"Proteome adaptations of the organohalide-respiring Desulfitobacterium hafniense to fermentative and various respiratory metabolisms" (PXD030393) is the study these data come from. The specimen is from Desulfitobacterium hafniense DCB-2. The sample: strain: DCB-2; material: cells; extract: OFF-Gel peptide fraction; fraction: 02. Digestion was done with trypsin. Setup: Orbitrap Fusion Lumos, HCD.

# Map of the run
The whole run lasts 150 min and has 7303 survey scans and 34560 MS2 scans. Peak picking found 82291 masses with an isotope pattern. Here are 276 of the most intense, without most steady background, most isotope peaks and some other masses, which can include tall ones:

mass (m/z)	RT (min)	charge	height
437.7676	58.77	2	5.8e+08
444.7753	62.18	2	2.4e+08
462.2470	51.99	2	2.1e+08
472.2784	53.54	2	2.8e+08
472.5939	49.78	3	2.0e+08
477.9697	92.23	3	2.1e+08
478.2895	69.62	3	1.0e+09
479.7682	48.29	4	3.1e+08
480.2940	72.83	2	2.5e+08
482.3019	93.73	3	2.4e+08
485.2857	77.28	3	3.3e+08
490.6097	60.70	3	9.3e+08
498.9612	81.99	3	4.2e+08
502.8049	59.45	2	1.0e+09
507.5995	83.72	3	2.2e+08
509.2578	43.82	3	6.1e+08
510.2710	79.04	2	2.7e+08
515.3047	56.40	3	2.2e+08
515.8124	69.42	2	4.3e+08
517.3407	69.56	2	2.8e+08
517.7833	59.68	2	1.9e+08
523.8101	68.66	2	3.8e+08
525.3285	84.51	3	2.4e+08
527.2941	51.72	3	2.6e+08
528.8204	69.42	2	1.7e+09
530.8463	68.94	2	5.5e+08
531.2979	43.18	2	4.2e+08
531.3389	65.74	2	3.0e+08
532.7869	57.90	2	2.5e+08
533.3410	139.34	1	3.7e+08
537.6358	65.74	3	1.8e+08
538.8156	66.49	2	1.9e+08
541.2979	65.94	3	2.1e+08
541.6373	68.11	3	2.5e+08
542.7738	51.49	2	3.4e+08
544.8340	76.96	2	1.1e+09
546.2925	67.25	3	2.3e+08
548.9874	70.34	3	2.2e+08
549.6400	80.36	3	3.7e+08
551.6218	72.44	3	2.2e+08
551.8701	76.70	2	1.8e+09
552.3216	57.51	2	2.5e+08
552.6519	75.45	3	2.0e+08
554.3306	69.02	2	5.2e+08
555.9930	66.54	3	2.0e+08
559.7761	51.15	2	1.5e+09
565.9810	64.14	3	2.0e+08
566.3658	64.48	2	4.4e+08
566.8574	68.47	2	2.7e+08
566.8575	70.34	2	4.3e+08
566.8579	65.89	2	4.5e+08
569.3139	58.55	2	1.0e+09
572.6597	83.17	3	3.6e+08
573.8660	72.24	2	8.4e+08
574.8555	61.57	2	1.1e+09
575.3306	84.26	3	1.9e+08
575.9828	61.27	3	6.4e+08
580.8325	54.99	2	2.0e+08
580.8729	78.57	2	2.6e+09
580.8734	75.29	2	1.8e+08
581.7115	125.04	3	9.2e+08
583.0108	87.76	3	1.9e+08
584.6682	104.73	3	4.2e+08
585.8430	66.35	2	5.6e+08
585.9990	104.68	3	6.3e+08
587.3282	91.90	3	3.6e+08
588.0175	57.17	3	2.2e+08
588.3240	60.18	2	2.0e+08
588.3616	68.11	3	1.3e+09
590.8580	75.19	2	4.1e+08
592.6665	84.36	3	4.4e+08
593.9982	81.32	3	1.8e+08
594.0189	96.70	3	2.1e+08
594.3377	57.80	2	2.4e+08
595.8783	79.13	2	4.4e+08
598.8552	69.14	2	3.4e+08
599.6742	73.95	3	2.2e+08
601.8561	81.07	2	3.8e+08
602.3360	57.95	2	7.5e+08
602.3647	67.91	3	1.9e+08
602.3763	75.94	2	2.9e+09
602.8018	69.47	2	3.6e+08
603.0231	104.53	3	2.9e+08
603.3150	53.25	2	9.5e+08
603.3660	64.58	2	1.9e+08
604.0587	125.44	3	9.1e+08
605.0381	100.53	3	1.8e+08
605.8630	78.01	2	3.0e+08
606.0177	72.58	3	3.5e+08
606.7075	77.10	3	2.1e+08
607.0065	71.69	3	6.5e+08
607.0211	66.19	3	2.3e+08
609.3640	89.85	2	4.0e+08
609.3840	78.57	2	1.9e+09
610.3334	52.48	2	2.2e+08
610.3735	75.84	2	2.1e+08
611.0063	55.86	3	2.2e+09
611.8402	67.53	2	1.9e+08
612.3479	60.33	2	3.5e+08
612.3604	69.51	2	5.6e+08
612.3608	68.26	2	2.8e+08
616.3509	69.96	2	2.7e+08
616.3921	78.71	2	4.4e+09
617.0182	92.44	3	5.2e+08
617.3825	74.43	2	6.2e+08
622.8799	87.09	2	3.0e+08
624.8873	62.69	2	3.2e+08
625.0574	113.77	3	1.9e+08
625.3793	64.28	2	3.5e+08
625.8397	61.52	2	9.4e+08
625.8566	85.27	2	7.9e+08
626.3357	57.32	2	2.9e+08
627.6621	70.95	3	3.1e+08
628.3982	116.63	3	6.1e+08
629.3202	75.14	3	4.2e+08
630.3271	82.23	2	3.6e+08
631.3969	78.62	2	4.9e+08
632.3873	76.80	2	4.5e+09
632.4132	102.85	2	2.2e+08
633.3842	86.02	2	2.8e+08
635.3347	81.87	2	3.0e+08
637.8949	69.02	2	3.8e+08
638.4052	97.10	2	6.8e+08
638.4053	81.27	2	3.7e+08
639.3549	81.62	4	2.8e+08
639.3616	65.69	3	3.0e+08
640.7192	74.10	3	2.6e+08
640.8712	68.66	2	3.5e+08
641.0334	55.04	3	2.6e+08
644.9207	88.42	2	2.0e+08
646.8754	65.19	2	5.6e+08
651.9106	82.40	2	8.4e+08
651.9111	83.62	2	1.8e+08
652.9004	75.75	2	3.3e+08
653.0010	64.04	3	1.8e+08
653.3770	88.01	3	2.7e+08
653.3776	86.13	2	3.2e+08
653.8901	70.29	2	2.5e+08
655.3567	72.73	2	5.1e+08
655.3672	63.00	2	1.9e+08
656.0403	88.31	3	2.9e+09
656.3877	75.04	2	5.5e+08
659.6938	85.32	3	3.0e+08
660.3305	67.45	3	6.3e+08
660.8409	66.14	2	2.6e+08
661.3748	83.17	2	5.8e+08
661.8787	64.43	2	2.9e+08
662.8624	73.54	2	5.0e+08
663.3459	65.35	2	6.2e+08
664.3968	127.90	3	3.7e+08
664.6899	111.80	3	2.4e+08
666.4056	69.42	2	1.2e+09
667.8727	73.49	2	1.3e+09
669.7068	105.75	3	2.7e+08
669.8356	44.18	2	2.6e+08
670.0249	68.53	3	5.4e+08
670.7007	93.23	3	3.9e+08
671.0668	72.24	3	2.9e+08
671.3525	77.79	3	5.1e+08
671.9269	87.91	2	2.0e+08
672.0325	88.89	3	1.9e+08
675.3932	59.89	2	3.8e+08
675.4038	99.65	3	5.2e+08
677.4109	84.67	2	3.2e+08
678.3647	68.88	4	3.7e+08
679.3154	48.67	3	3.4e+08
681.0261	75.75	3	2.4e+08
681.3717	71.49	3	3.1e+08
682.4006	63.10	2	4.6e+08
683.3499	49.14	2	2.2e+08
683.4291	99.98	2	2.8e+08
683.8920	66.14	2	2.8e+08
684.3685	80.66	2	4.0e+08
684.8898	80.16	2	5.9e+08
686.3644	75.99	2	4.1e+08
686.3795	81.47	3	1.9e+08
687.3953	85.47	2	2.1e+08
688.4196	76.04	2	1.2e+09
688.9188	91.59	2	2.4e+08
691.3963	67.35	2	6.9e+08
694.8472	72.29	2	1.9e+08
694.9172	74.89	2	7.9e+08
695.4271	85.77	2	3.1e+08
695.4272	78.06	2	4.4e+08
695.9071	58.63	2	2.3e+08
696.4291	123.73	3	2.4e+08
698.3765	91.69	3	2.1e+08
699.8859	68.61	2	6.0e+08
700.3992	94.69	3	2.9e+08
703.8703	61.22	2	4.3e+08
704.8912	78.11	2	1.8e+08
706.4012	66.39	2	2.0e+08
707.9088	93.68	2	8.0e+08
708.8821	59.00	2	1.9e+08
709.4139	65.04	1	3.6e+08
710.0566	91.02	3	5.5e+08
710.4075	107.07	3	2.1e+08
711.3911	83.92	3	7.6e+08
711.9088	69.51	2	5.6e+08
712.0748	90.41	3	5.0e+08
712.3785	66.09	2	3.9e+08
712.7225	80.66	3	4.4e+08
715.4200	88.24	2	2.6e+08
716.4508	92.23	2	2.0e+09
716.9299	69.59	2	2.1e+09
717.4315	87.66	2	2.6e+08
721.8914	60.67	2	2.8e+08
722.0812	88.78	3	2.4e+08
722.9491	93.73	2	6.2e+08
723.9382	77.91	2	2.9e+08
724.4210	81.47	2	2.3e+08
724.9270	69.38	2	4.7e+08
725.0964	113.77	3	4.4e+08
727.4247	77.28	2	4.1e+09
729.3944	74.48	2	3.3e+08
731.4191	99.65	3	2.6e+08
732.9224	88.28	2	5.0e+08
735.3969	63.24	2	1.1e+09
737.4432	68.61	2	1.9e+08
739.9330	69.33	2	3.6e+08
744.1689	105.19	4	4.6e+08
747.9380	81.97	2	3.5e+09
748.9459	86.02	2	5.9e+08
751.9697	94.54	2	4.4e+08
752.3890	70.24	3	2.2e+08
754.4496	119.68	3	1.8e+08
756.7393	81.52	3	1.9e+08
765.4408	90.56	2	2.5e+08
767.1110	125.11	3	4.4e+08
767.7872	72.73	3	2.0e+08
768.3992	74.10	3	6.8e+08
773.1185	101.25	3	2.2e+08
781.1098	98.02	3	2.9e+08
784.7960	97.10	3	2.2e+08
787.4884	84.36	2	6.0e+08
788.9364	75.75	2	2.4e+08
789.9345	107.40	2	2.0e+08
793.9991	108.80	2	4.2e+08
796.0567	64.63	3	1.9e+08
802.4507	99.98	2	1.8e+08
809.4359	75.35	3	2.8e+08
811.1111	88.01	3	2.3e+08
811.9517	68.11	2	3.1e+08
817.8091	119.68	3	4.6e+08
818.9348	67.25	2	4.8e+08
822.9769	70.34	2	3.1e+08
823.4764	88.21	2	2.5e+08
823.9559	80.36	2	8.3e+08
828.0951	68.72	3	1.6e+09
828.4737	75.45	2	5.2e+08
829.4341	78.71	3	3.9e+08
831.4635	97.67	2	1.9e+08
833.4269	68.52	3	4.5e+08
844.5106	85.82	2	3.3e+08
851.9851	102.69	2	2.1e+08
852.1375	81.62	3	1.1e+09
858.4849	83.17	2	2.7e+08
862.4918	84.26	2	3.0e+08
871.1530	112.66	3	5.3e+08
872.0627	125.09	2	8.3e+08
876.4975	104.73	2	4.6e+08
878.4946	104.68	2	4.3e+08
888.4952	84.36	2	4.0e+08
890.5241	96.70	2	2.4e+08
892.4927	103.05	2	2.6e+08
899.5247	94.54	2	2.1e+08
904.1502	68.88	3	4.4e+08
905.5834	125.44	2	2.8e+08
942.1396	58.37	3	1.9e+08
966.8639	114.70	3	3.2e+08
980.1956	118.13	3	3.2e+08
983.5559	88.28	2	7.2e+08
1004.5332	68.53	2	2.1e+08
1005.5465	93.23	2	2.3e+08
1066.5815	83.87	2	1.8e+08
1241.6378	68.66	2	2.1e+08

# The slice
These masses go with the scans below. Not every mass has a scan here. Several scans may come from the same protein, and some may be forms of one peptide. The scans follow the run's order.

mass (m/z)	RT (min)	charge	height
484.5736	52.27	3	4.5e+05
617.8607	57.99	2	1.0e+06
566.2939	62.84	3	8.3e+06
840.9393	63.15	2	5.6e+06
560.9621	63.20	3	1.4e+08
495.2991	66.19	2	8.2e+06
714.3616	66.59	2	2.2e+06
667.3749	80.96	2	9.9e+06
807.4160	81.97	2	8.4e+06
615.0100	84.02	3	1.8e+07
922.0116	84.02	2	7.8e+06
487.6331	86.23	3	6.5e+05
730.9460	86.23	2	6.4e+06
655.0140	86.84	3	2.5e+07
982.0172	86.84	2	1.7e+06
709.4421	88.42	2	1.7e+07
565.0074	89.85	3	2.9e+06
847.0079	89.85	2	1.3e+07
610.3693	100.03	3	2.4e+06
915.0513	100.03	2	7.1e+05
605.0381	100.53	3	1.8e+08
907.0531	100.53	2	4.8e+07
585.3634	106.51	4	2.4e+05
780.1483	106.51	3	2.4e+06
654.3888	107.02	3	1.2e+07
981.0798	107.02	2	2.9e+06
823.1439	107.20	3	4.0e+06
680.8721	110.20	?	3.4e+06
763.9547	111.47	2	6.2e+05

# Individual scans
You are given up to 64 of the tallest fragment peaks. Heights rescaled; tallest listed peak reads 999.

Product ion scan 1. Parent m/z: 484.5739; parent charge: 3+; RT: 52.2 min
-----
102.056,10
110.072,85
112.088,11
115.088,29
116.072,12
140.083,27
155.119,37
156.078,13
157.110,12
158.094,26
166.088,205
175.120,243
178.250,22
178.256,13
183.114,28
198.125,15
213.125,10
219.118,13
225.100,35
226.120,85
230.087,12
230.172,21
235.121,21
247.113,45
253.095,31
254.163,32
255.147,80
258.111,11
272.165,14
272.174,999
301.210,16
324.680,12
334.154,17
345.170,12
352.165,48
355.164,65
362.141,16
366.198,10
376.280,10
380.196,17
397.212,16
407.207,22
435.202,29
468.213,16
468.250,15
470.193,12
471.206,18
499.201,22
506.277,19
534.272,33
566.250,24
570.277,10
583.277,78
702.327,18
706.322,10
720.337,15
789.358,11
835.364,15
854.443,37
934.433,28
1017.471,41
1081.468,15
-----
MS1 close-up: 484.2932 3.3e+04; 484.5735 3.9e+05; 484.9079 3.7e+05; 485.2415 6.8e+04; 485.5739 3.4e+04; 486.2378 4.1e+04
Peak labels:
175.12 y1
272.17 y2
854.44 y7
247.11 b2
157.11 y1-18
158.09 y1-17
254.16 y2-18
255.15 y2-17
183.11 b2-64
397.21 b4-64
219.12 a2
198.13 int. PQ-28
225.10 int. DH-28
226.12 int. PQ
235.12 int. HP
253.10 int. DH
258.11 int. QE
352.17 int. VDH
102.06 imm(E)
110.07 imm(H)
112.09 imm(R-17)
Possible identities:
  VM[+15.9949]VDHPQEIDPR | 0.30
Source protein: Fructose-1,6-bisphosphate aldolase, class II (Dhaf_4839, B8FZ82), if the peptide is right

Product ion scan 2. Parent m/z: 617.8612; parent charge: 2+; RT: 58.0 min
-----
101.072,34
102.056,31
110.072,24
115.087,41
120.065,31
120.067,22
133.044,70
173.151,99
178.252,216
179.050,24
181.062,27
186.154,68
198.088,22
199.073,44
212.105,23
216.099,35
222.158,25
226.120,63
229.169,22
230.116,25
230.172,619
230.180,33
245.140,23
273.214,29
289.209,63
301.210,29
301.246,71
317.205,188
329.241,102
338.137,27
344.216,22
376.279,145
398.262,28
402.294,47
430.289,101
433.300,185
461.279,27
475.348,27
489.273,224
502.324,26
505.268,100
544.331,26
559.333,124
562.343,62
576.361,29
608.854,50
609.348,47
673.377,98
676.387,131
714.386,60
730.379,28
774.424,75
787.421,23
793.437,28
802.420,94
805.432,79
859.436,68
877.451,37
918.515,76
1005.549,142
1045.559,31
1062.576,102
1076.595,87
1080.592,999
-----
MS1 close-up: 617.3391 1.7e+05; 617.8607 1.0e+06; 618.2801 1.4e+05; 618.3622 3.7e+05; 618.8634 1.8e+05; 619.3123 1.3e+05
Peak labels:
376.28 y1
433.30 y2
562.34 y3
805.43 y5
918.52 y6
317.21 b1
430.29 b2
544.33 b3
673.38 b4
802.42 b5
859.44 b6
787.42 y5-18
289.21 a1
402.29 a2
774.42 a5
608.85 p-18^2+
609.35 p-17^2+
102.06 imm(E)
230.17 whole tag
Possible identities:
  [+229.1629]-SINEEGK[+229.1629] | 0.99
Source protein: DegV family protein (Dhaf_2816, B8FXC1)

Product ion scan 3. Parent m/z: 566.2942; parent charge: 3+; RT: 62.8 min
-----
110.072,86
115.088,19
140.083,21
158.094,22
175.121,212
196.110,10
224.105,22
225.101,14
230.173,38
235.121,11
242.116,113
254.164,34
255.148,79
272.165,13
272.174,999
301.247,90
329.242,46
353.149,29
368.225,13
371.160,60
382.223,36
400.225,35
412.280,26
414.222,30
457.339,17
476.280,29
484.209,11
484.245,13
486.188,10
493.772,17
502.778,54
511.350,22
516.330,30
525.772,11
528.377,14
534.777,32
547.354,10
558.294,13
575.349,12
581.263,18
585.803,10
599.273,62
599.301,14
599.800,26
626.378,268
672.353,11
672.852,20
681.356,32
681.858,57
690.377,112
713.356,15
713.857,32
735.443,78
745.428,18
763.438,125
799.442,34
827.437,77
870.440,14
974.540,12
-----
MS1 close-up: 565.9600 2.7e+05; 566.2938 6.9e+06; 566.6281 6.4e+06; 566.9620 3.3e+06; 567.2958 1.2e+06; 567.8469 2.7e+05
Peak labels:
175.12 y1
272.17 y2
870.44 y7
329.24 b1
476.28 b2
575.35 b3
690.38 b4
827.44 b5
414.22 b5^2+
534.78 b7^2+
599.30 b8^2+
713.36 b10^2+
158.09 y1-17
254.16 y2-18
255.15 y2-17
412.28 b2-64
511.35 b3-64
626.38 b4-64
763.44 b5-64
525.77 b7-18^2+
301.25 a1
547.35 a3
799.44 a5
242.12 int. P[+15.9949]Q
353.15 int. P[+15.9949]QE-18
371.16 int. P[+15.9949]QE
484.25 int. P[+15.9949]QEI
599.27 int. P[+15.9949]QEID
110.07 imm(H)
230.17 whole tag
Possible identities:
  [+229.1629]-VM[+15.9949]VDHP[+15.9949]QEIDPR | 0.75
Source protein: Fructose-1,6-bisphosphate aldolase, class II (Dhaf_4839, B8FZ82), if the peptide is right

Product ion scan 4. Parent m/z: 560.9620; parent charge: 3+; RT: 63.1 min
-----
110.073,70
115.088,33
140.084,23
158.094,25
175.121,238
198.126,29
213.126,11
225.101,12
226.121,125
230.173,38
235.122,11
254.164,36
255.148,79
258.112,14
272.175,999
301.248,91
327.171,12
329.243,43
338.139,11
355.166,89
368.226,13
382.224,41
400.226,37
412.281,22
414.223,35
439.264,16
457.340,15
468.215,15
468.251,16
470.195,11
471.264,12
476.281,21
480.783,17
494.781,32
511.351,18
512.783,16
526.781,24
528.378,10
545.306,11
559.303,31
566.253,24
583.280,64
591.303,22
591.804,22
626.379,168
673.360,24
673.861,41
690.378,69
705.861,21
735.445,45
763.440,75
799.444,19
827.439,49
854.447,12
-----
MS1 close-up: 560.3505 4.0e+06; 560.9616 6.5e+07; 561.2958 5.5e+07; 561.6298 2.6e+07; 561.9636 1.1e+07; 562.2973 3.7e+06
Peak labels:
175.12 y1
272.18 y2
854.45 y7
329.24 b1
476.28 b2
690.38 b4
827.44 b5
414.22 b5^2+
526.78 b7^2+
591.30 b8^2+
158.09 y1-17
254.16 y2-18
255.15 y2-17
412.28 b2-64
511.35 b3-64
626.38 b4-64
763.44 b5-64
301.25 a1
799.44 a5
198.13 int. PQ-28
226.12 int. PQ
235.12 int. HP
258.11 int. QE
355.17 int. PQE
468.25 int. PQEI
583.28 int. PQEID
110.07 imm(H)
230.17 whole tag
591.80 b8^2+ isotope
Possible identities:
  [+229.1629]-VM[+15.9949]VDHPQEIDPR | 0.99
Source protein: Fructose-1,6-bisphosphate aldolase, class II (Dhaf_4839, B8FZ82)

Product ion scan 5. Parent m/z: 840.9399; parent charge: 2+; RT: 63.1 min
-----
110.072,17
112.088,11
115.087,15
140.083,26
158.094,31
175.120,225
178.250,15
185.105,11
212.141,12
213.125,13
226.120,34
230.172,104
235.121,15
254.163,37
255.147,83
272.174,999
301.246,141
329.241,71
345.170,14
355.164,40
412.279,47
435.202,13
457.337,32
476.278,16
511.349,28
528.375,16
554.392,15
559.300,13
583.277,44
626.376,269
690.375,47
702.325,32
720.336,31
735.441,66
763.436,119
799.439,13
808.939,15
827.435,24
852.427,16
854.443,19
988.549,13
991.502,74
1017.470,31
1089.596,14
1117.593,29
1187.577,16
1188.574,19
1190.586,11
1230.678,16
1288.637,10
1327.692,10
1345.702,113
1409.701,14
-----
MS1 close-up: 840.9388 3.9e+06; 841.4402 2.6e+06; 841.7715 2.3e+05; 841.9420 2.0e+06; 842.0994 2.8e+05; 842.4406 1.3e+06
Same neutral mass as scan 4, in a different charge state and at about the same time. Recurring here: that scan's b1, b2, b4, b5, y1, y2 and y7.
Peak labels:
175.12 y1
272.17 y2
854.44 y7
991.50 y8
329.24 b1
476.28 b2
690.38 b4
827.44 b5
1409.70 b10
158.09 y1-17
254.16 y2-18
255.15 y2-17
1188.57 y10-17
1288.64 y11-64
412.28 b2-64
511.35 b3-64
626.38 b4-64
763.44 b5-64
988.55 b7-64
1117.59 b8-64
1230.68 b9-64
1345.70 b10-64
301.25 a1
799.44 a5
808.94 p-64^2+
226.12 int. PQ
235.12 int. HP
355.16 int. PQE
583.28 int. PQEID
110.07 imm(H)
112.09 imm(R-17)
230.17 whole tag
Possible identities:
  [+229.1629]-VM[+15.9949]VDHPQEIDPR | 0.99
Source protein: Fructose-1,6-bisphosphate aldolase, class II (Dhaf_4839, B8FZ82)

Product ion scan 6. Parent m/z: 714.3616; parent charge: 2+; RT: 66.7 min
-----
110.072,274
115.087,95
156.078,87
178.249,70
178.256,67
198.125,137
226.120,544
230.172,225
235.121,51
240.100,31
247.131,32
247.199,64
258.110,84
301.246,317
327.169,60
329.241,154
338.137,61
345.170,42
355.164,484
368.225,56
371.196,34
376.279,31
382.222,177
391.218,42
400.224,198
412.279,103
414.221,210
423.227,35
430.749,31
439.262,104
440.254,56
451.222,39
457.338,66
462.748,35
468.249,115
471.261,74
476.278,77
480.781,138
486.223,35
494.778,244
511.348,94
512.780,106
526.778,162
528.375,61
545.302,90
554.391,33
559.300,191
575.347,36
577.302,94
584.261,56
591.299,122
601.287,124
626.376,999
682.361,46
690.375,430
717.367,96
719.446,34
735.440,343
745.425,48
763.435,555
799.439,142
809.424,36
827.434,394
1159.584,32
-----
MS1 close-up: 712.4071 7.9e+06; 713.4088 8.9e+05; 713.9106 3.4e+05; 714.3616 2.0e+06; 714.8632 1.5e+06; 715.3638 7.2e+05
Relative to scan 4, the neutral mass is about 253.16 Da lighter. Shared peaks include that scan's b1, b2, b4, b5, b5^2+, b7^2+ and b8^2+. Moved by the same mass: scan 4's y7 to 601.29 (y5 here).
Peak labels:
247.13 y2
601.29 y5
329.24 b1
476.28 b2
575.35 b3
690.38 b4
827.43 b5
414.22 b5^2+
462.75 b6^2+
526.78 b7^2+
591.30 b8^2+
486.22 y4-18
584.26 y5-17
412.28 b2-64
511.35 b3-64
626.38 b4-64
763.44 b5-64
809.42 b5-18
301.25 a1
799.44 a5
682.36 p-64^2+
355.16 int. PQE
371.20 int. QEI
468.25 int. PQEI
110.07 imm(H)
230.17 whole tag
Possible identities:
  [+229.1629]-VM[+15.9949]VDHPQEID | 0.99
Source protein: Fructose-1,6-bisphosphate aldolase, class II (Dhaf_4839, B8FZ82)

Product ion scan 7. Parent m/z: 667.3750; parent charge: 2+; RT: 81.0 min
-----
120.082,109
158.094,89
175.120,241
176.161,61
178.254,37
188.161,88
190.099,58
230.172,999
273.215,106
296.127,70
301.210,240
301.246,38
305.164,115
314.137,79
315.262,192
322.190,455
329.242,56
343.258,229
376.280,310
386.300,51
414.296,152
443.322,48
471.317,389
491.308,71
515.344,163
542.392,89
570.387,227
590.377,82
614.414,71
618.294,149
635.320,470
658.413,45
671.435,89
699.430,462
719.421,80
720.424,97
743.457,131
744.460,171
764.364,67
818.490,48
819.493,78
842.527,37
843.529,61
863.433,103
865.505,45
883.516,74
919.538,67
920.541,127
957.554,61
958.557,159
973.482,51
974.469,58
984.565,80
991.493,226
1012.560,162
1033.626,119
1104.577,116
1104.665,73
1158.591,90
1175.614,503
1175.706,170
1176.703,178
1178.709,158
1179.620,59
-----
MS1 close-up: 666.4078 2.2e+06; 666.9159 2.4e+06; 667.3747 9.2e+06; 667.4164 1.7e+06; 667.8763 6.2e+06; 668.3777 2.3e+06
Peak labels:
175.12 y1
322.19 y2
635.32 y5
764.36 y6
863.43 y7
991.49 y8
343.26 b1
471.32 b2
570.39 b3
699.43 b4
883.52 b6
1012.56 b7
158.09 y1-17
305.16 y2-17
618.29 y5-17
973.48 y8-18
974.47 y8-17
865.51 b6-18
315.26 a1
443.32 a2
542.39 a3
671.44 a4
984.57 a7
296.13 int. EPS-18
314.14 int. EPS
120.08 imm(F)
230.17 whole tag
Possible identities:
  [+229.1629]-IQVEPSEFR | 0.99
Source protein: Trigger factor domain protein (Dhaf_0724, B8FW02)

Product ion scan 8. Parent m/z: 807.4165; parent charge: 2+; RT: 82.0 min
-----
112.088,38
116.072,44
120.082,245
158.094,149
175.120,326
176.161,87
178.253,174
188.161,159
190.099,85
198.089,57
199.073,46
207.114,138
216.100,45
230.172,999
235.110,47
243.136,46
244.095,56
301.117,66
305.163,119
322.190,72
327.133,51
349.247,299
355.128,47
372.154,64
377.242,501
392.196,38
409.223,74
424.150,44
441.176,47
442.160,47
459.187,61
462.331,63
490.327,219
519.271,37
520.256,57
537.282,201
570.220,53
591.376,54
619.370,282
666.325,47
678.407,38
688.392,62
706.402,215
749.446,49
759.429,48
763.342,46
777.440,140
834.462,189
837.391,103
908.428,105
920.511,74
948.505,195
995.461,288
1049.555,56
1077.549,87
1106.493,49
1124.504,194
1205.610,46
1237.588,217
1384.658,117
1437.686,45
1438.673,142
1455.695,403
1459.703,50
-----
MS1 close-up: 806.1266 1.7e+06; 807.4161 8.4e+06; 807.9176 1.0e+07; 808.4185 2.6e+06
Peak labels:
175.12 y1
322.19 y2
409.22 y3
537.28 y4
666.33 y5
837.39 y7
908.43 y8
995.46 y9
1124.50 y10
1237.59 y11
377.24 b1
490.33 b2
619.37 b3
706.40 b4
777.44 b5
834.46 b6
948.51 b7
1077.55 b8
1205.61 b9
158.09 y1-17
305.16 y2-17
392.20 y3-17
519.27 y4-18
520.26 y4-17
763.34 y6-17
1106.49 y10-18
688.39 b4-18
759.43 b5-18
349.25 a1
462.33 a2
591.38 a3
678.41 a4
749.45 a5
920.51 a7
1049.56 a8
198.09 int. QS-18
207.11 int. SF-28
216.10 int. QS
235.11 int. SF
243.14 int. LE
244.10 int. NE
301.12 int. GNE
372.15 int. NEQ
459.19 int. NEQS
112.09 imm(R-17)
120.08 imm(F)
230.17 whole tag
Possible identities:
  [+229.1629]-FLESAGNEQSFR | 0.99
Source protein: Trigger factor domain protein (Dhaf_0724, B8FW02)

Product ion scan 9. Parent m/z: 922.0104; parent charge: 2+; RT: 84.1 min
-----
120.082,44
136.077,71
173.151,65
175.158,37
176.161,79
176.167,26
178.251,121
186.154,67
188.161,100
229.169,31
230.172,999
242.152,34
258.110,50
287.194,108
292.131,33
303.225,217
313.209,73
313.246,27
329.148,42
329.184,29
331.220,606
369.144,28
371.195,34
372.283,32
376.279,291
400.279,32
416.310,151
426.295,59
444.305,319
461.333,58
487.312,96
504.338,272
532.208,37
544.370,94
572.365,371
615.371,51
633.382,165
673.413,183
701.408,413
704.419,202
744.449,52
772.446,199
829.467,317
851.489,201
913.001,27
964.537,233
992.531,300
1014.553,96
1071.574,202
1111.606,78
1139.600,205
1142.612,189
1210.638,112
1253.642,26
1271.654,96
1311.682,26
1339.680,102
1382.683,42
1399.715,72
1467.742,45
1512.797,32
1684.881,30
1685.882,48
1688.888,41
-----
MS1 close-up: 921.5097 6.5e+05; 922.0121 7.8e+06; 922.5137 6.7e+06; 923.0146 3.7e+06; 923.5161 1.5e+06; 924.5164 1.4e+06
Peak labels:
376.28 y1
504.34 y2
633.38 y3
704.42 y4
851.49 y5
1014.55 y6
1071.57 y7
1142.61 y8
1271.65 y9
1399.72 y10
1512.80 y11
331.22 b1
444.31 b2
572.37 b3
701.41 b4
772.45 b5
829.47 b6
992.53 b7
1139.60 b8
1210.64 b9
1339.68 b10
1467.74 b11
487.31 y2-17
615.37 y3-18
1253.64 y9-18
1382.68 y10-17
426.30 b2-18
303.23 a1
416.31 a2
544.37 a3
673.41 a4
744.45 a5
964.54 a7
1111.61 a8
1311.68 a10
913.00 p-18^2+
242.15 int. IQ
258.11 int. QE
292.13 int. AGY
329.15 int. QEA
371.20 int. IQE
120.08 imm(F)
136.08 imm(Y)
230.17 whole tag
Possible identities:
  [+229.1629]-TIQEAGYFAEQK[+229.1629] | 0.99
Source protein: non-specific serine/threonine protein kinase (Dhaf_3844, B8FS72)

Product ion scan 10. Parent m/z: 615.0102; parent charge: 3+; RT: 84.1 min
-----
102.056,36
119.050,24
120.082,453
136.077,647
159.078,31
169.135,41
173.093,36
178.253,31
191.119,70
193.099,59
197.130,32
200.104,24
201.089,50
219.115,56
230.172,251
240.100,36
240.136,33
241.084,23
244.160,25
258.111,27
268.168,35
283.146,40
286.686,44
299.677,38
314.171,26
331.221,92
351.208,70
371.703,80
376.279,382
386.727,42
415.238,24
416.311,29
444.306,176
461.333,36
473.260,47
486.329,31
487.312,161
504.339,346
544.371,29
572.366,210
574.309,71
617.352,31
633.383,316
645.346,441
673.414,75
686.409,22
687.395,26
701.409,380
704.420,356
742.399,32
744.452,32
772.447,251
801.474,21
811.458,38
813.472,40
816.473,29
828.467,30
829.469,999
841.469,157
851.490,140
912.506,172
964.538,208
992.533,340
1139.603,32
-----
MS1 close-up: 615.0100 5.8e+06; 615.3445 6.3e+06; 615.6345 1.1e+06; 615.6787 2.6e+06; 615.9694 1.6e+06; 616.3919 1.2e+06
Same neutral mass as scan 9, at another charge and at about the same time. Shared peaks include that scan's b6, b7, b8, y1, y2, y3, y4 and y5.
Peak labels:
376.28 y1
504.34 y2
633.38 y3
704.42 y4
851.49 y5
331.22 b1
444.31 b2
572.37 b3
701.41 b4
772.45 b5
829.47 b6
992.53 b7
1139.60 b8
486.33 y2-18
487.31 y2-17
244.16 y2-17^2+
686.41 y4-18
687.40 y4-17
811.46 b6-18
416.31 a2
544.37 a3
673.41 a4
744.45 a5
801.47 a6
964.54 a7
173.09 int. EA-28
191.12 int. FA-28
201.09 int. EA
219.12 int. FA
240.10 int. QE-18
258.11 int. QE
102.06 imm(E)
120.08 imm(F)
136.08 imm(Y)
230.17 whole tag
Possible identities:
  [+229.1629]-TIQEAGYFAEQK[+229.1629] | 0.99
Source protein: non-specific serine/threonine protein kinase (Dhaf_3844, B8FS72)

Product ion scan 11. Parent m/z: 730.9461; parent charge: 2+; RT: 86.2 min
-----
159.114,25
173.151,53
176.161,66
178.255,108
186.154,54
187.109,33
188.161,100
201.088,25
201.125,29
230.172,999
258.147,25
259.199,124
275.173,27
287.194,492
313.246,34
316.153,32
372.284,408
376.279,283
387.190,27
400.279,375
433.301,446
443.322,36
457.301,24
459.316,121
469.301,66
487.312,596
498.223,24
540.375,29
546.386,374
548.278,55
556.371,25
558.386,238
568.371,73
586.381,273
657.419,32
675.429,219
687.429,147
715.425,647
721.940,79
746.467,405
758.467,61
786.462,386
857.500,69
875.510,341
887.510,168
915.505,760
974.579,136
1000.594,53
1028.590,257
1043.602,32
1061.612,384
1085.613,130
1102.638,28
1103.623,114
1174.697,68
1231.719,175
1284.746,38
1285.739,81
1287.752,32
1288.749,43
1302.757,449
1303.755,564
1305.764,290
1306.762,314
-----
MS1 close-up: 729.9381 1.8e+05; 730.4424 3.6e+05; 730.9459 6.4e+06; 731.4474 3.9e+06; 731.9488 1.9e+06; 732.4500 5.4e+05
Peak labels:
376.28 y1
433.30 y2
546.39 y3
675.43 y4
746.47 y5
875.51 y6
974.58 y7
1061.61 y8
1174.70 y9
287.19 b1
400.28 b2
487.31 b3
586.38 b4
715.43 b5
786.46 b6
915.51 b7
1028.59 b8
1085.61 b9
657.42 y4-18
857.50 y6-18
1043.60 y8-18
469.30 b3-18
568.37 b4-18
259.20 a1
372.28 a2
459.32 a3
558.39 a4
687.43 a5
758.47 a6
887.51 a7
1000.59 a8
721.94 p-18^2+
159.11 int. SV-28
187.11 int. SV
201.09 int. EA
201.13 int. IS
316.15 int. SVE
387.19 int. SVEA
230.17 whole tag
Possible identities:
  [+229.1629]-GISVEAELGK[+229.1629] | 0.99
Source protein: Fructose-1,6-bisphosphate aldolase, class II (Dhaf_4839, B8FZ82)

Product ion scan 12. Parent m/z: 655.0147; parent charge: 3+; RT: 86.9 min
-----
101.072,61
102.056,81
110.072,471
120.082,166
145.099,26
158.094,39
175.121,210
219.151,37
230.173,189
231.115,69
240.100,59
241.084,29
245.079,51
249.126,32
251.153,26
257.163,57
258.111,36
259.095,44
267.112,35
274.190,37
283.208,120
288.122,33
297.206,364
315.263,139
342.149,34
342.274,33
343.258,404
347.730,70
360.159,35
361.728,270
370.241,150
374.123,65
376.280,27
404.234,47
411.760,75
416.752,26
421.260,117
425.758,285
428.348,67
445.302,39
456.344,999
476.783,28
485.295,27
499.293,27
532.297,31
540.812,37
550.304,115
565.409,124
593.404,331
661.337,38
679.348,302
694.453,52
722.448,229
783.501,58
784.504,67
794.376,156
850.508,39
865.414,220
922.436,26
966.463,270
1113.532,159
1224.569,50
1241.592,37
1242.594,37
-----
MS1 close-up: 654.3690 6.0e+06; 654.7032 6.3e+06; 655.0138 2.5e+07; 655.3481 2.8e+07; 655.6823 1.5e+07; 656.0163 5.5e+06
Peak labels:
175.12 y1
274.19 y2
421.26 y3
550.30 y4
679.35 y5
794.38 y6
865.41 y7
966.46 y8
1113.53 y9
1241.59 y10
343.26 b1
456.34 b2
593.40 b3
297.21 b3^2+
722.45 b4
361.73 b4^2+
850.51 b5
425.76 b5^2+
499.29 b6^2+
158.09 y1-17
257.16 y2-17
404.23 y3-17
532.30 y4-18
661.34 y5-18
1224.57 y10-17
416.75 b5-18^2+
540.81 b7-18^2+
315.26 a1
428.35 a2
565.41 a3
694.45 a4
231.12 int. FT-18
240.10 int. EQ-18
241.08 int. EE-18
245.08 int. DE
249.13 int. FT
251.15 int. LH
258.11 int. EQ
259.10 int. EE
267.11 int. HE
288.12 int. TAD
374.12 int. DEE
101.07 imm(Q)
102.06 imm(E)
110.07 imm(H)
120.08 imm(F)
230.17 whole tag
1242.59 y10 isotope
Possible identities:
  [+229.1629]-ILHEQFTADEEFVR | 0.99
Source protein: non-specific serine/threonine protein kinase (Dhaf_3844, B8FS72)

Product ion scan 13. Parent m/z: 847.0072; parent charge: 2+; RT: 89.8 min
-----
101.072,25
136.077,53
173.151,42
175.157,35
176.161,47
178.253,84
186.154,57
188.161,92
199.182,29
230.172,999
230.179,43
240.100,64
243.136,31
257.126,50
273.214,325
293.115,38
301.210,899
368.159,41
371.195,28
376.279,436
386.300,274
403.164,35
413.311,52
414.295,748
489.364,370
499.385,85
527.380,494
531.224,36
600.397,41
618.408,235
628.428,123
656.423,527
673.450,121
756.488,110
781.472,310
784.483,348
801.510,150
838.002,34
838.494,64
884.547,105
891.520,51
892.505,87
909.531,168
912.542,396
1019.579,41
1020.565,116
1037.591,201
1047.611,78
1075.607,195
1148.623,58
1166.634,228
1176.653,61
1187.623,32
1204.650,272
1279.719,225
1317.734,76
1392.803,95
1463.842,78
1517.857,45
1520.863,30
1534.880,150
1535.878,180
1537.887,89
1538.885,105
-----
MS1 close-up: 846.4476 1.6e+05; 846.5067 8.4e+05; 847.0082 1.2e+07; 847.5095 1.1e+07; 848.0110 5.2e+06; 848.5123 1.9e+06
Peak labels:
376.28 y1
489.36 y2
618.41 y3
781.47 y4
909.53 y5
1037.59 y6
1166.63 y7
1279.72 y8
1392.80 y9
301.21 b1
414.30 b2
527.38 b3
656.42 b4
784.48 b5
912.54 b6
1075.61 b7
1204.65 b8
1317.73 b9
600.40 y3-18
891.52 y5-18
892.51 y5-17
1019.58 y6-18
1020.57 y6-17
1148.62 y7-18
1187.62 b8-17
273.21 a1
386.30 a2
499.39 a3
628.43 a4
756.49 a5
884.55 a6
1047.61 a7
1176.65 a8
838.00 p-18^2+
838.49 p-17^2+
243.14 int. LE
257.13 int. QQ
293.12 int. YE
371.20 int. LEQ
101.07 imm(Q)
136.08 imm(Y)
230.17 whole tag
Possible identities:
  [+229.1629]-AILEQQYELK[+229.1629] | 0.99
Source protein: non-specific serine/threonine protein kinase (Dhaf_3844, B8FS72)

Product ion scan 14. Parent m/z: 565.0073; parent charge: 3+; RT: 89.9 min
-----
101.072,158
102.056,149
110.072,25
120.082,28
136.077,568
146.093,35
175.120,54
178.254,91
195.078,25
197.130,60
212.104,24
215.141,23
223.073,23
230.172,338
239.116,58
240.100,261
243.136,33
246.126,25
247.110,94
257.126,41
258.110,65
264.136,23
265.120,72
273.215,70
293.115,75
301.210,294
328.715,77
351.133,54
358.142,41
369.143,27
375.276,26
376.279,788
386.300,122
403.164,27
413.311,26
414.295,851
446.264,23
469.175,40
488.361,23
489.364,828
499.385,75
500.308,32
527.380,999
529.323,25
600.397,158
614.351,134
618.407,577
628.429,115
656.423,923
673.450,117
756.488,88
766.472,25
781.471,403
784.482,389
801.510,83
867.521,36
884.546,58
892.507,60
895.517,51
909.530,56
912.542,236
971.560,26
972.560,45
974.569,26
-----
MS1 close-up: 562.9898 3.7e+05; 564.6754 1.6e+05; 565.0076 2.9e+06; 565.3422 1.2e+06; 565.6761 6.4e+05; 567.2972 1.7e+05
The same neutral mass as scan 13, in a different charge state and at about the same time. Recurring here: that scan's b4, b5, b6, y1, y2, y3, y4 and y5.
Peak labels:
376.28 y1
489.36 y2
618.41 y3
781.47 y4
909.53 y5
301.21 b1
414.30 b2
527.38 b3
656.42 b4
784.48 b5
912.54 b6
600.40 y3-18
892.51 y5-17
446.26 y5-18^2+
766.47 b5-18
895.52 b6-17
273.22 a1
386.30 a2
499.39 a3
628.43 a4
756.49 a5
884.55 a6
215.14 int. LE-28
240.10 int. EQ-18
243.14 int. LE
257.13 int. QQ
258.11 int. EQ
265.12 int. YE-28
293.12 int. YE
101.07 imm(Q)
102.06 imm(E)
136.08 imm(Y)
230.17 whole tag
Possible identities:
  [+229.1629]-AILEQQYELK[+229.1629] | 0.99
Source protein: non-specific serine/threonine protein kinase (Dhaf_3844, B8FS72)

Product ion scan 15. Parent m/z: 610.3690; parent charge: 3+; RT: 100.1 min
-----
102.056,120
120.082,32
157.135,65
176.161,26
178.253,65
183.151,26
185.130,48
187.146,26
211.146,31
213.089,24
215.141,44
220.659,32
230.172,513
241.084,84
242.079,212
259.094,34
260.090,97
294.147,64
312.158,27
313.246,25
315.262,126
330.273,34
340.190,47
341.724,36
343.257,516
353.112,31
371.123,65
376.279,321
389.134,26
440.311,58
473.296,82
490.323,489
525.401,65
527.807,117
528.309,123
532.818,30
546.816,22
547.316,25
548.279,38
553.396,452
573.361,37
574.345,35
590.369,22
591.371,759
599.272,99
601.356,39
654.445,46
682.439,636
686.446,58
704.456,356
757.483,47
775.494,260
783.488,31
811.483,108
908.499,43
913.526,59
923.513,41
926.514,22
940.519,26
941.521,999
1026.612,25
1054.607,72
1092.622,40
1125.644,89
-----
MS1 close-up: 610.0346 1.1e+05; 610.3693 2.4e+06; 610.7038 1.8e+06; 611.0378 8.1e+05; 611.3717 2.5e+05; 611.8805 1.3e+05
Peak labels: none
Possible identities: unassigned

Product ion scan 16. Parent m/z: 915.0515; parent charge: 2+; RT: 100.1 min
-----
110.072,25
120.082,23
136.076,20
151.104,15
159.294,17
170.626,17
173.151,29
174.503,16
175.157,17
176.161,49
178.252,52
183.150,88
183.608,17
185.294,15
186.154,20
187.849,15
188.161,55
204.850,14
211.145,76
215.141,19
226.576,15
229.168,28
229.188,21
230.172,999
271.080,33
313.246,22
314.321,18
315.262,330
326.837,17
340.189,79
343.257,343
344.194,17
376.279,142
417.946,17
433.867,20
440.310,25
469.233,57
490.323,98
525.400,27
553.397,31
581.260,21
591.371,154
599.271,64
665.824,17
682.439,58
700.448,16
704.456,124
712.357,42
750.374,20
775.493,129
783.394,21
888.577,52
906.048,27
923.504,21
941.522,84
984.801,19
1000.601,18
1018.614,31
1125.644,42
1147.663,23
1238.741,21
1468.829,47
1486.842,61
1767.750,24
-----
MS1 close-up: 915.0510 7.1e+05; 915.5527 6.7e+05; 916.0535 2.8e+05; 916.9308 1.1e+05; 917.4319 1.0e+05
Peak labels: none
Possible identities: none found

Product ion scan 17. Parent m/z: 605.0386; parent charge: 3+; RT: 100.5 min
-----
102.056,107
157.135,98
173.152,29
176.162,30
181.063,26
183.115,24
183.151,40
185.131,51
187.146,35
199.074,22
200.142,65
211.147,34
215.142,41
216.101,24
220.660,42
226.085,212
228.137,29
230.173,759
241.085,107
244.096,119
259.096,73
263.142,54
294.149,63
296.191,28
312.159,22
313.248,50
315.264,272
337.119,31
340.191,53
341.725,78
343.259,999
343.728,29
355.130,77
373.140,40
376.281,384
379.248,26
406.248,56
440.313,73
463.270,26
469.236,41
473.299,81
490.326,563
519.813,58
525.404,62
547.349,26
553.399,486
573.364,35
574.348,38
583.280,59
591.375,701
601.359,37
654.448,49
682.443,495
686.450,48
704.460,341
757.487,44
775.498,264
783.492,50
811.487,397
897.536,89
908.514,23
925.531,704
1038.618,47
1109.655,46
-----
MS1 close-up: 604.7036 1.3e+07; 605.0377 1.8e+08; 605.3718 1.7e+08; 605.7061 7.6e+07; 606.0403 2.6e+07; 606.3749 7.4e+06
Peak labels:
376.28 y1
490.33 y2
591.38 y3
296.19 y3^2+
704.46 y4
775.50 y5
343.26 b1
440.31 b2
553.40 b3
682.44 b4
811.49 b5
925.53 b6
1038.62 b7
1109.66 b8
473.30 y2-17
573.36 y3-18
574.35 y3-17
686.45 y4-18
343.73 y4-18^2+
757.49 y5-18
379.25 y5-18^2+
908.51 b6-17
315.26 a1
525.40 a3
654.45 a4
783.49 a5
897.54 a6
157.14 int. IA-28
183.15 int. PL-28
185.13 int. IA
187.15 int. LT-28
200.14 int. NI-28
211.15 int. PL
215.14 int. LT
216.10 int. TN
226.09 int. EN-18
228.14 int. NI
241.09 int. EE-18
244.10 int. EN
259.10 int. EE
340.19 int. PLE
355.13 int. EEN-18
373.14 int. EEN
469.24 int. PLEE
583.28 int. PLEEN
102.06 imm(E)
230.17 whole tag
Possible identities:
  [+229.1629]-LPLEENIALTNK[+229.1629] | 0.99
Source protein: Fructose-1,6-bisphosphate aldolase, class II (Dhaf_4839, B8FZ82)

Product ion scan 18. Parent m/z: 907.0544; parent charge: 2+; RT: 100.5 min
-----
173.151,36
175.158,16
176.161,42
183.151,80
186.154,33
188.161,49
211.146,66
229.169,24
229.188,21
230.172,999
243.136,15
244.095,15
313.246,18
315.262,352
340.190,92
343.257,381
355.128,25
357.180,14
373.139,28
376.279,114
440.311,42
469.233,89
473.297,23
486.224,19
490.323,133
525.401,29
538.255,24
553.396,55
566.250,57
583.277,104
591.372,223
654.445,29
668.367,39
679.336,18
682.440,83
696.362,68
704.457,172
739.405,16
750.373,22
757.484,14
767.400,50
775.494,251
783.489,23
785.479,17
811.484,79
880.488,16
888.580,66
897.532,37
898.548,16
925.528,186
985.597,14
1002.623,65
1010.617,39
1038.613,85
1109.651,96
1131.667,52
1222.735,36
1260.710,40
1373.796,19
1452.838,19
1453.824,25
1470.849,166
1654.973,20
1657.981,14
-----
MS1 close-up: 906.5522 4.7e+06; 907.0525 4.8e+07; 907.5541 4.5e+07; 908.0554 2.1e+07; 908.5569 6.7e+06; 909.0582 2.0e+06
The same neutral mass as scan 17, at another charge and at about the same time. Shared peaks include scan 17's b6, b7, b8, y1, y2, y3, y4 and y5.
Peak labels:
376.28 y1
490.32 y2
591.37 y3
704.46 y4
775.49 y5
888.58 y6
1002.62 y7
1131.67 y8
1260.71 y9
1373.80 y10
1470.85 y11
343.26 b1
440.31 b2
553.40 b3
682.44 b4
811.48 b5
925.53 b6
1038.61 b7
1109.65 b8
1222.74 b9
473.30 y2-17
757.48 y5-18
985.60 y7-17
1452.84 y11-18
1453.82 y11-17
315.26 a1
525.40 a3
654.45 a4
783.49 a5
897.53 a6
1010.62 a7
898.55 p-17^2+
183.15 int. PL-28
211.15 int. PL
243.14 int. LE
244.10 int. EN
340.19 int. PLE
355.13 int. EEN-18
357.18 int. ENI
373.14 int. EEN
469.23 int. PLEE
486.22 int. LEEN
583.28 int. PLEEN
696.36 int. PLEENI
230.17 whole tag
Possible identities:
  [+229.1629]-LPLEENIALTNK[+229.1629] | 0.99
Source protein: Fructose-1,6-bisphosphate aldolase, class II (Dhaf_4839, B8FZ82)

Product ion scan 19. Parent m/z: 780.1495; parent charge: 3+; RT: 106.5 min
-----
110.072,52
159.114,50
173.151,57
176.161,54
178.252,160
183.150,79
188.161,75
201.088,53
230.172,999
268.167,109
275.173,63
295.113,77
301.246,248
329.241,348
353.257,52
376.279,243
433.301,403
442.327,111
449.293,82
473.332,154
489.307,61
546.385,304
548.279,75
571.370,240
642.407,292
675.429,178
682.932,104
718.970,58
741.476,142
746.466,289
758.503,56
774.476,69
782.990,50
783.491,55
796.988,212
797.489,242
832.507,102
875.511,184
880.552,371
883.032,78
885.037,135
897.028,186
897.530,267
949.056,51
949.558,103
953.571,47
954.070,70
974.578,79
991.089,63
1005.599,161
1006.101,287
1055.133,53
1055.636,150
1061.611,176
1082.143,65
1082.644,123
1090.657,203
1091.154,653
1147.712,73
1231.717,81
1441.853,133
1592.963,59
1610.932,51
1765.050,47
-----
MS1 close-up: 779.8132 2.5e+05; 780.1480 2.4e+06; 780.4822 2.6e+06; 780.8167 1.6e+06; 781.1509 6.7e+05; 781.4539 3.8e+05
Relative to scan 11, this peptide measures about 877.55 Da heavier. The peaks in common include scan 11's y1, y2, y3, y4, y5, y6, y7 and y8. Shifted by that mass: scan 11's b5 to 1592.96 (b13 here).
Peak labels:
376.28 y1
433.30 y2
546.39 y3
675.43 y4
746.47 y5
875.51 y6
974.58 y7
1061.61 y8
1231.72 y10
1441.85 y12
949.06 y16^2+
1005.60 y17^2+
329.24 b1
442.33 b2
571.37 b3
642.41 b4
741.48 b5
449.29 b6^2+
682.93 b11^2+
1592.96 b13
796.99 b13^2+
832.51 b14^2+
897.03 b15^2+
953.57 b16^2+
880.55 b6-17
489.31 b7-17^2+
1147.71 b9-17
301.25 a1
774.48 p-17^3+
201.09 int. EA
268.17 int. PLG
230.17 whole tag
797.49 b13^2+ isotope
897.53 b15^2+ isotope
949.56 y16^2+ isotope
954.07 b16^2+ isotope
1006.10 y17^2+ isotope
Possible identities:
  [+229.1629]-VIEAVRPLGISVEAELGK[+229.1629] | 0.99
Source protein: Fructose-1,6-bisphosphate aldolase, class II (Dhaf_4839, B8FZ82)

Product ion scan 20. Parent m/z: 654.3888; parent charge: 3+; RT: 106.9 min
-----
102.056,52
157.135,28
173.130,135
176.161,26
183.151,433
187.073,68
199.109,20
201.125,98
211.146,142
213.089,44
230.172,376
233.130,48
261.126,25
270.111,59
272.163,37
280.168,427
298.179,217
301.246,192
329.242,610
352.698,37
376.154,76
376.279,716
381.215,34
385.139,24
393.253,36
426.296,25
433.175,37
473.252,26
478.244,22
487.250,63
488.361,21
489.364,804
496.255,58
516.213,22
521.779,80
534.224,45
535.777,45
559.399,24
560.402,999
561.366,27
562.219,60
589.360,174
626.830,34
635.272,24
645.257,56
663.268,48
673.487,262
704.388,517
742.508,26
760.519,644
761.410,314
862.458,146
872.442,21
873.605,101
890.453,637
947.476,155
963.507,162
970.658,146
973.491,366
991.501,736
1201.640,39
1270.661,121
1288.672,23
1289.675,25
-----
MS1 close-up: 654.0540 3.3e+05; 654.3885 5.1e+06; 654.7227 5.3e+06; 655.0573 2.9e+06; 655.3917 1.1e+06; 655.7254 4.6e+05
Peak labels:
376.28 y1
489.36 y2
560.40 y3
673.49 y4
760.52 y5
873.61 y6
970.66 y7
329.24 b1
426.30 b2
589.36 b3
704.39 b4
761.41 b5
890.45 b6
991.50 b7
1201.64 b9
1288.67 b10
742.51 y5-18
872.44 b6-18
973.49 b7-18
1270.66 b10-18
301.25 a1
561.37 a3
862.46 a6
963.51 a7
173.13 int. IS-28
183.15 int. PI-28
187.07 int. GE
199.11 int. TP
201.13 int. IS
211.15 int. PI
233.13 int. PY-28
261.13 int. PY
272.16 int. SIA
280.17 int. PIS-18
298.18 int. PIS
376.15 int. PYD
433.18 int. PYDG
562.22 int. PYDGE
663.27 int. PYDGET
102.06 imm(E)
230.17 whole tag
1289.68 b10 isotope
Possible identities:
  [+229.1629]-VPYDGETPISIALK[+229.1629] | 0.99
Source protein: non-specific serine/threonine protein kinase (Dhaf_3844, B8FS72)

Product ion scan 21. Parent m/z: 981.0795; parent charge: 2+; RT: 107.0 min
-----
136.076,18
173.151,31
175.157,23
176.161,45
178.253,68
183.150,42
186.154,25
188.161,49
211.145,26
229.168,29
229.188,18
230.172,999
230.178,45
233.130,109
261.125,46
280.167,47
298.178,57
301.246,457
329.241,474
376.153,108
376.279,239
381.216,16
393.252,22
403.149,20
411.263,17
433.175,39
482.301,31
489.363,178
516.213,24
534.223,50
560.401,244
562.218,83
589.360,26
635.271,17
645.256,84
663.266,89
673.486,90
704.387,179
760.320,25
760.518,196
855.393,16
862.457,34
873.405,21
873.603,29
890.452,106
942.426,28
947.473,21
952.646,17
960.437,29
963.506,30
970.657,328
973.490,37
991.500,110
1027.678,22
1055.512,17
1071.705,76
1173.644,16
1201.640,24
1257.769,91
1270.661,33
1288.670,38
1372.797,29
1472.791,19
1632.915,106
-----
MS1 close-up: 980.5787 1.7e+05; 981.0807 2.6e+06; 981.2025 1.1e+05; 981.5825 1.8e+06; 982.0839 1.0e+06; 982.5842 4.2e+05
The same neutral mass as scan 20, at another charge and at about the same time. The peaks in common include scan 20's b10, y1, y2, y3, y4, y5, y6 and y7.
Peak labels:
376.28 y1
489.36 y2
560.40 y3
673.49 y4
760.52 y5
873.60 y6
970.66 y7
1071.71 y8
1257.77 y10
1372.80 y11
1632.92 y13
329.24 b1
589.36 b3
704.39 b4
890.45 b6
991.50 b7
1201.64 b9
1288.67 b10
1472.79 b12
952.65 y7-18
973.49 b7-18
1270.66 b10-18
301.25 a1
862.46 a6
963.51 a7
1173.64 a9
183.15 int. PI-28
211.15 int. PI
233.13 int. PY-28
261.13 int. PY
280.17 int. PIS-18
298.18 int. PIS
376.15 int. PYD
403.15 int. DGET
411.26 int. PISI
433.18 int. PYDG
482.30 int. PISIA
562.22 int. PYDGE
663.27 int. PYDGET
136.08 imm(Y)
230.17 whole tag
Possible identities:
  [+229.1629]-VPYDGETPISIALK[+229.1629] | 0.99
Source protein: non-specific serine/threonine protein kinase (Dhaf_3844, B8FS72)

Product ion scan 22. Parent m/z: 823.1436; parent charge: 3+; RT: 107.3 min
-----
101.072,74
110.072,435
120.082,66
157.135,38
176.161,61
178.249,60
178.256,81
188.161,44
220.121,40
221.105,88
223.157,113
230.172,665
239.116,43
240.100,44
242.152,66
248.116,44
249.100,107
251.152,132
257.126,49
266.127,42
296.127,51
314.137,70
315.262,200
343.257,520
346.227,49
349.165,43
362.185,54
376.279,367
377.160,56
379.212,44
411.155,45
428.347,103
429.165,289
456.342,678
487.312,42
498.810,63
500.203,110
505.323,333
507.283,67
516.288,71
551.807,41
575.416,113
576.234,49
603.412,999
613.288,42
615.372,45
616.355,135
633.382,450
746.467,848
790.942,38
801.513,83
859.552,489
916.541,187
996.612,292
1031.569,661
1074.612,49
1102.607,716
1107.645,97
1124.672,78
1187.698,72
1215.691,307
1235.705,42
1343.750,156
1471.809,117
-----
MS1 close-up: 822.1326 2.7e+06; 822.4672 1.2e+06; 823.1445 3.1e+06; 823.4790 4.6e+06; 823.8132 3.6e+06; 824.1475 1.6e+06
Peak labels:
376.28 y1
505.32 y2
633.38 y3
746.47 y4
859.55 y5
996.61 y6
498.81 y6^2+
1124.67 y7
343.26 b1
456.34 b2
603.41 b3
801.51 b5
916.54 b6
1031.57 b7
1102.61 b8
1215.69 b9
1343.75 b10
1471.81 b11
487.31 y2-18
615.37 y3-18
616.36 y3-17
1107.65 y7-17
1235.71 y8-17
315.26 a1
428.35 a2
575.42 a3
1074.61 a8
1187.70 a9
223.16 int. HL-28
242.15 int. LQ
251.15 int. HL
257.13 int. QQ
266.13 int. QH
296.13 int. PTD-18
314.14 int. PTD
379.21 int. QHL
429.17 int. PTDD
500.20 int. PTDDA
613.29 int. PTDDAL
101.07 imm(Q)
110.07 imm(H)
120.08 imm(F)
230.17 whole tag
Possible identities:
  [+229.1629]-LIFPTDDALQQHLLQEK[+229.1629] | 0.99
Source protein: Trigger factor domain protein (Dhaf_0724, B8FW02)

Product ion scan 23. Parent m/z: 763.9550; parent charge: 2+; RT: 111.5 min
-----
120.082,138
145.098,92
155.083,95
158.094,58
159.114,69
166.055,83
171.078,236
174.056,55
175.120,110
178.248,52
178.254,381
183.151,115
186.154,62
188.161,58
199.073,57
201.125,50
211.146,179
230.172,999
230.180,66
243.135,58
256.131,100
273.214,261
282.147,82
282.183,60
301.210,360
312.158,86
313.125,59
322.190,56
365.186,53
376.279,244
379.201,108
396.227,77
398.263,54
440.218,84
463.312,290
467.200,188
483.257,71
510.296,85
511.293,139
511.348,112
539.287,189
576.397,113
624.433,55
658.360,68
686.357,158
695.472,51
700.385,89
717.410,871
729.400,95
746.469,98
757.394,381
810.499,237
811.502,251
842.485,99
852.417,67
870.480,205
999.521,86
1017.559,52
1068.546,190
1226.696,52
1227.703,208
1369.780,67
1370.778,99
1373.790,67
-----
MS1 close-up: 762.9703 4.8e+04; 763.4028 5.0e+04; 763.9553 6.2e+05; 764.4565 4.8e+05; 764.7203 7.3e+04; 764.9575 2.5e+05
Peak labels:
175.12 y1
322.19 y2
717.41 y6
1226.70 y11
301.21 b1
398.26 b2
511.35 b3
624.43 b4
695.47 b5
810.50 b6
158.09 y1-17
700.39 y6-17
273.21 a1
282.18 int. PLA
396.23 int. PLAN
510.30 int. PLLAD
120.08 imm(F)
230.17 whole tag
Possible identities:
  [+229.1629]-APLLADPLANFR | 0.99
Source protein: 2-succinyl-5-enolpyruvyl-6-hydroxy-3-cyclohexene-1-carboxylate synthase (menD, B8FTY8)

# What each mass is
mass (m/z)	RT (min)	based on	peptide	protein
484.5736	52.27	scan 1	VM[+15.9949]VDHPQEIDPR (only a guess)	Fructose-1,6-bisphosphate aldolase, class II (B8FZ82), if the peptide is right
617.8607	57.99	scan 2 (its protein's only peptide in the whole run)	[+229.1629]-SINEEGK[+229.1629]	DegV family protein (B8FXC1) (rests on one peptide)
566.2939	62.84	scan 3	[+229.1629]-VM[+15.9949]VDHP[+15.9949]QEIDPR (uncertain)	Fructose-1,6-bisphosphate aldolase, class II (B8FZ82), if the peptide is right
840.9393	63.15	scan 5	[+229.1629]-VM[+15.9949]VDHPQEIDPR	Fructose-1,6-bisphosphate aldolase, class II (B8FZ82)
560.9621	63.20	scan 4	[+229.1629]-VM[+15.9949]VDHPQEIDPR	Fructose-1,6-bisphosphate aldolase, class II (B8FZ82)
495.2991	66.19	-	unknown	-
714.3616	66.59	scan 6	[+229.1629]-VM[+15.9949]VDHPQEID	Fructose-1,6-bisphosphate aldolase, class II (B8FZ82)
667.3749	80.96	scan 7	[+229.1629]-IQVEPSEFR	Trigger factor domain protein (B8FW02)
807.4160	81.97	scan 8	[+229.1629]-FLESAGNEQSFR	Trigger factor domain protein (B8FW02)
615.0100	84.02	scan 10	[+229.1629]-TIQEAGYFAEQK[+229.1629]	non-specific serine/threonine protein kinase (B8FS72)
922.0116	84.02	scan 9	[+229.1629]-TIQEAGYFAEQK[+229.1629]	non-specific serine/threonine protein kinase (B8FS72)
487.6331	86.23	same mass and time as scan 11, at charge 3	[+229.1629]-GISVEAELGK[+229.1629]	Fructose-1,6-bisphosphate aldolase, class II (B8FZ82)
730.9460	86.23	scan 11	[+229.1629]-GISVEAELGK[+229.1629]	Fructose-1,6-bisphosphate aldolase, class II (B8FZ82)
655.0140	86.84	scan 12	[+229.1629]-ILHEQFTADEEFVR	non-specific serine/threonine protein kinase (B8FS72)
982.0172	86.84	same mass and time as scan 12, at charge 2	[+229.1629]-ILHEQFTADEEFVR	non-specific serine/threonine protein kinase (B8FS72)
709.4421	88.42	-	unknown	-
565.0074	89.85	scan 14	[+229.1629]-AILEQQYELK[+229.1629]	non-specific serine/threonine protein kinase (B8FS72)
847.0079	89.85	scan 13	[+229.1629]-AILEQQYELK[+229.1629]	non-specific serine/threonine protein kinase (B8FS72)
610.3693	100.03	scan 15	unknown	-
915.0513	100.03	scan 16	unknown	-
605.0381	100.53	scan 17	[+229.1629]-LPLEENIALTNK[+229.1629]	Fructose-1,6-bisphosphate aldolase, class II (B8FZ82)
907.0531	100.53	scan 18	[+229.1629]-LPLEENIALTNK[+229.1629]	Fructose-1,6-bisphosphate aldolase, class II (B8FZ82)
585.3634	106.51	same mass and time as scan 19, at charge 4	[+229.1629]-VIEAVRPLGISVEAELGK[+229.1629]	Fructose-1,6-bisphosphate aldolase, class II (B8FZ82)
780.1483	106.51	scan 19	[+229.1629]-VIEAVRPLGISVEAELGK[+229.1629]	Fructose-1,6-bisphosphate aldolase, class II (B8FZ82)
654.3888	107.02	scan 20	[+229.1629]-VPYDGETPISIALK[+229.1629]	non-specific serine/threonine protein kinase (B8FS72)
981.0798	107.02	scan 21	[+229.1629]-VPYDGETPISIALK[+229.1629]	non-specific serine/threonine protein kinase (B8FS72)
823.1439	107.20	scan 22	[+229.1629]-LIFPTDDALQQHLLQEK[+229.1629]	Trigger factor domain protein (B8FW02)
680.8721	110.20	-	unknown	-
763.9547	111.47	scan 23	[+229.1629]-APLLADPLANFR	menD

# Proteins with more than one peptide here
- Scans 4, 5, 6, 11, 17, 18 and 19: 5 peptides of Fructose-1,6-bisphosphate aldolase, class II (Dhaf_4839, B8FZ82). These scans cover residues 108-137 and 246-257 of its 284 residues. Scans 1 and 3 may belong here too.
- Scans 7, 8 and 22: 3 peptides of Trigger factor domain protein (Dhaf_0724, B8FW02). These scans cover residues 258-266 and 272-300 of its 319 residues.
- Scans 9, 10, 12, 13, 14, 20 and 21: 4 peptides of non-specific serine/threonine protein kinase (Dhaf_3844, B8FS72). These scans cover residues 39-52, 206-219, 359-370 and 508-517 of its 579 residues.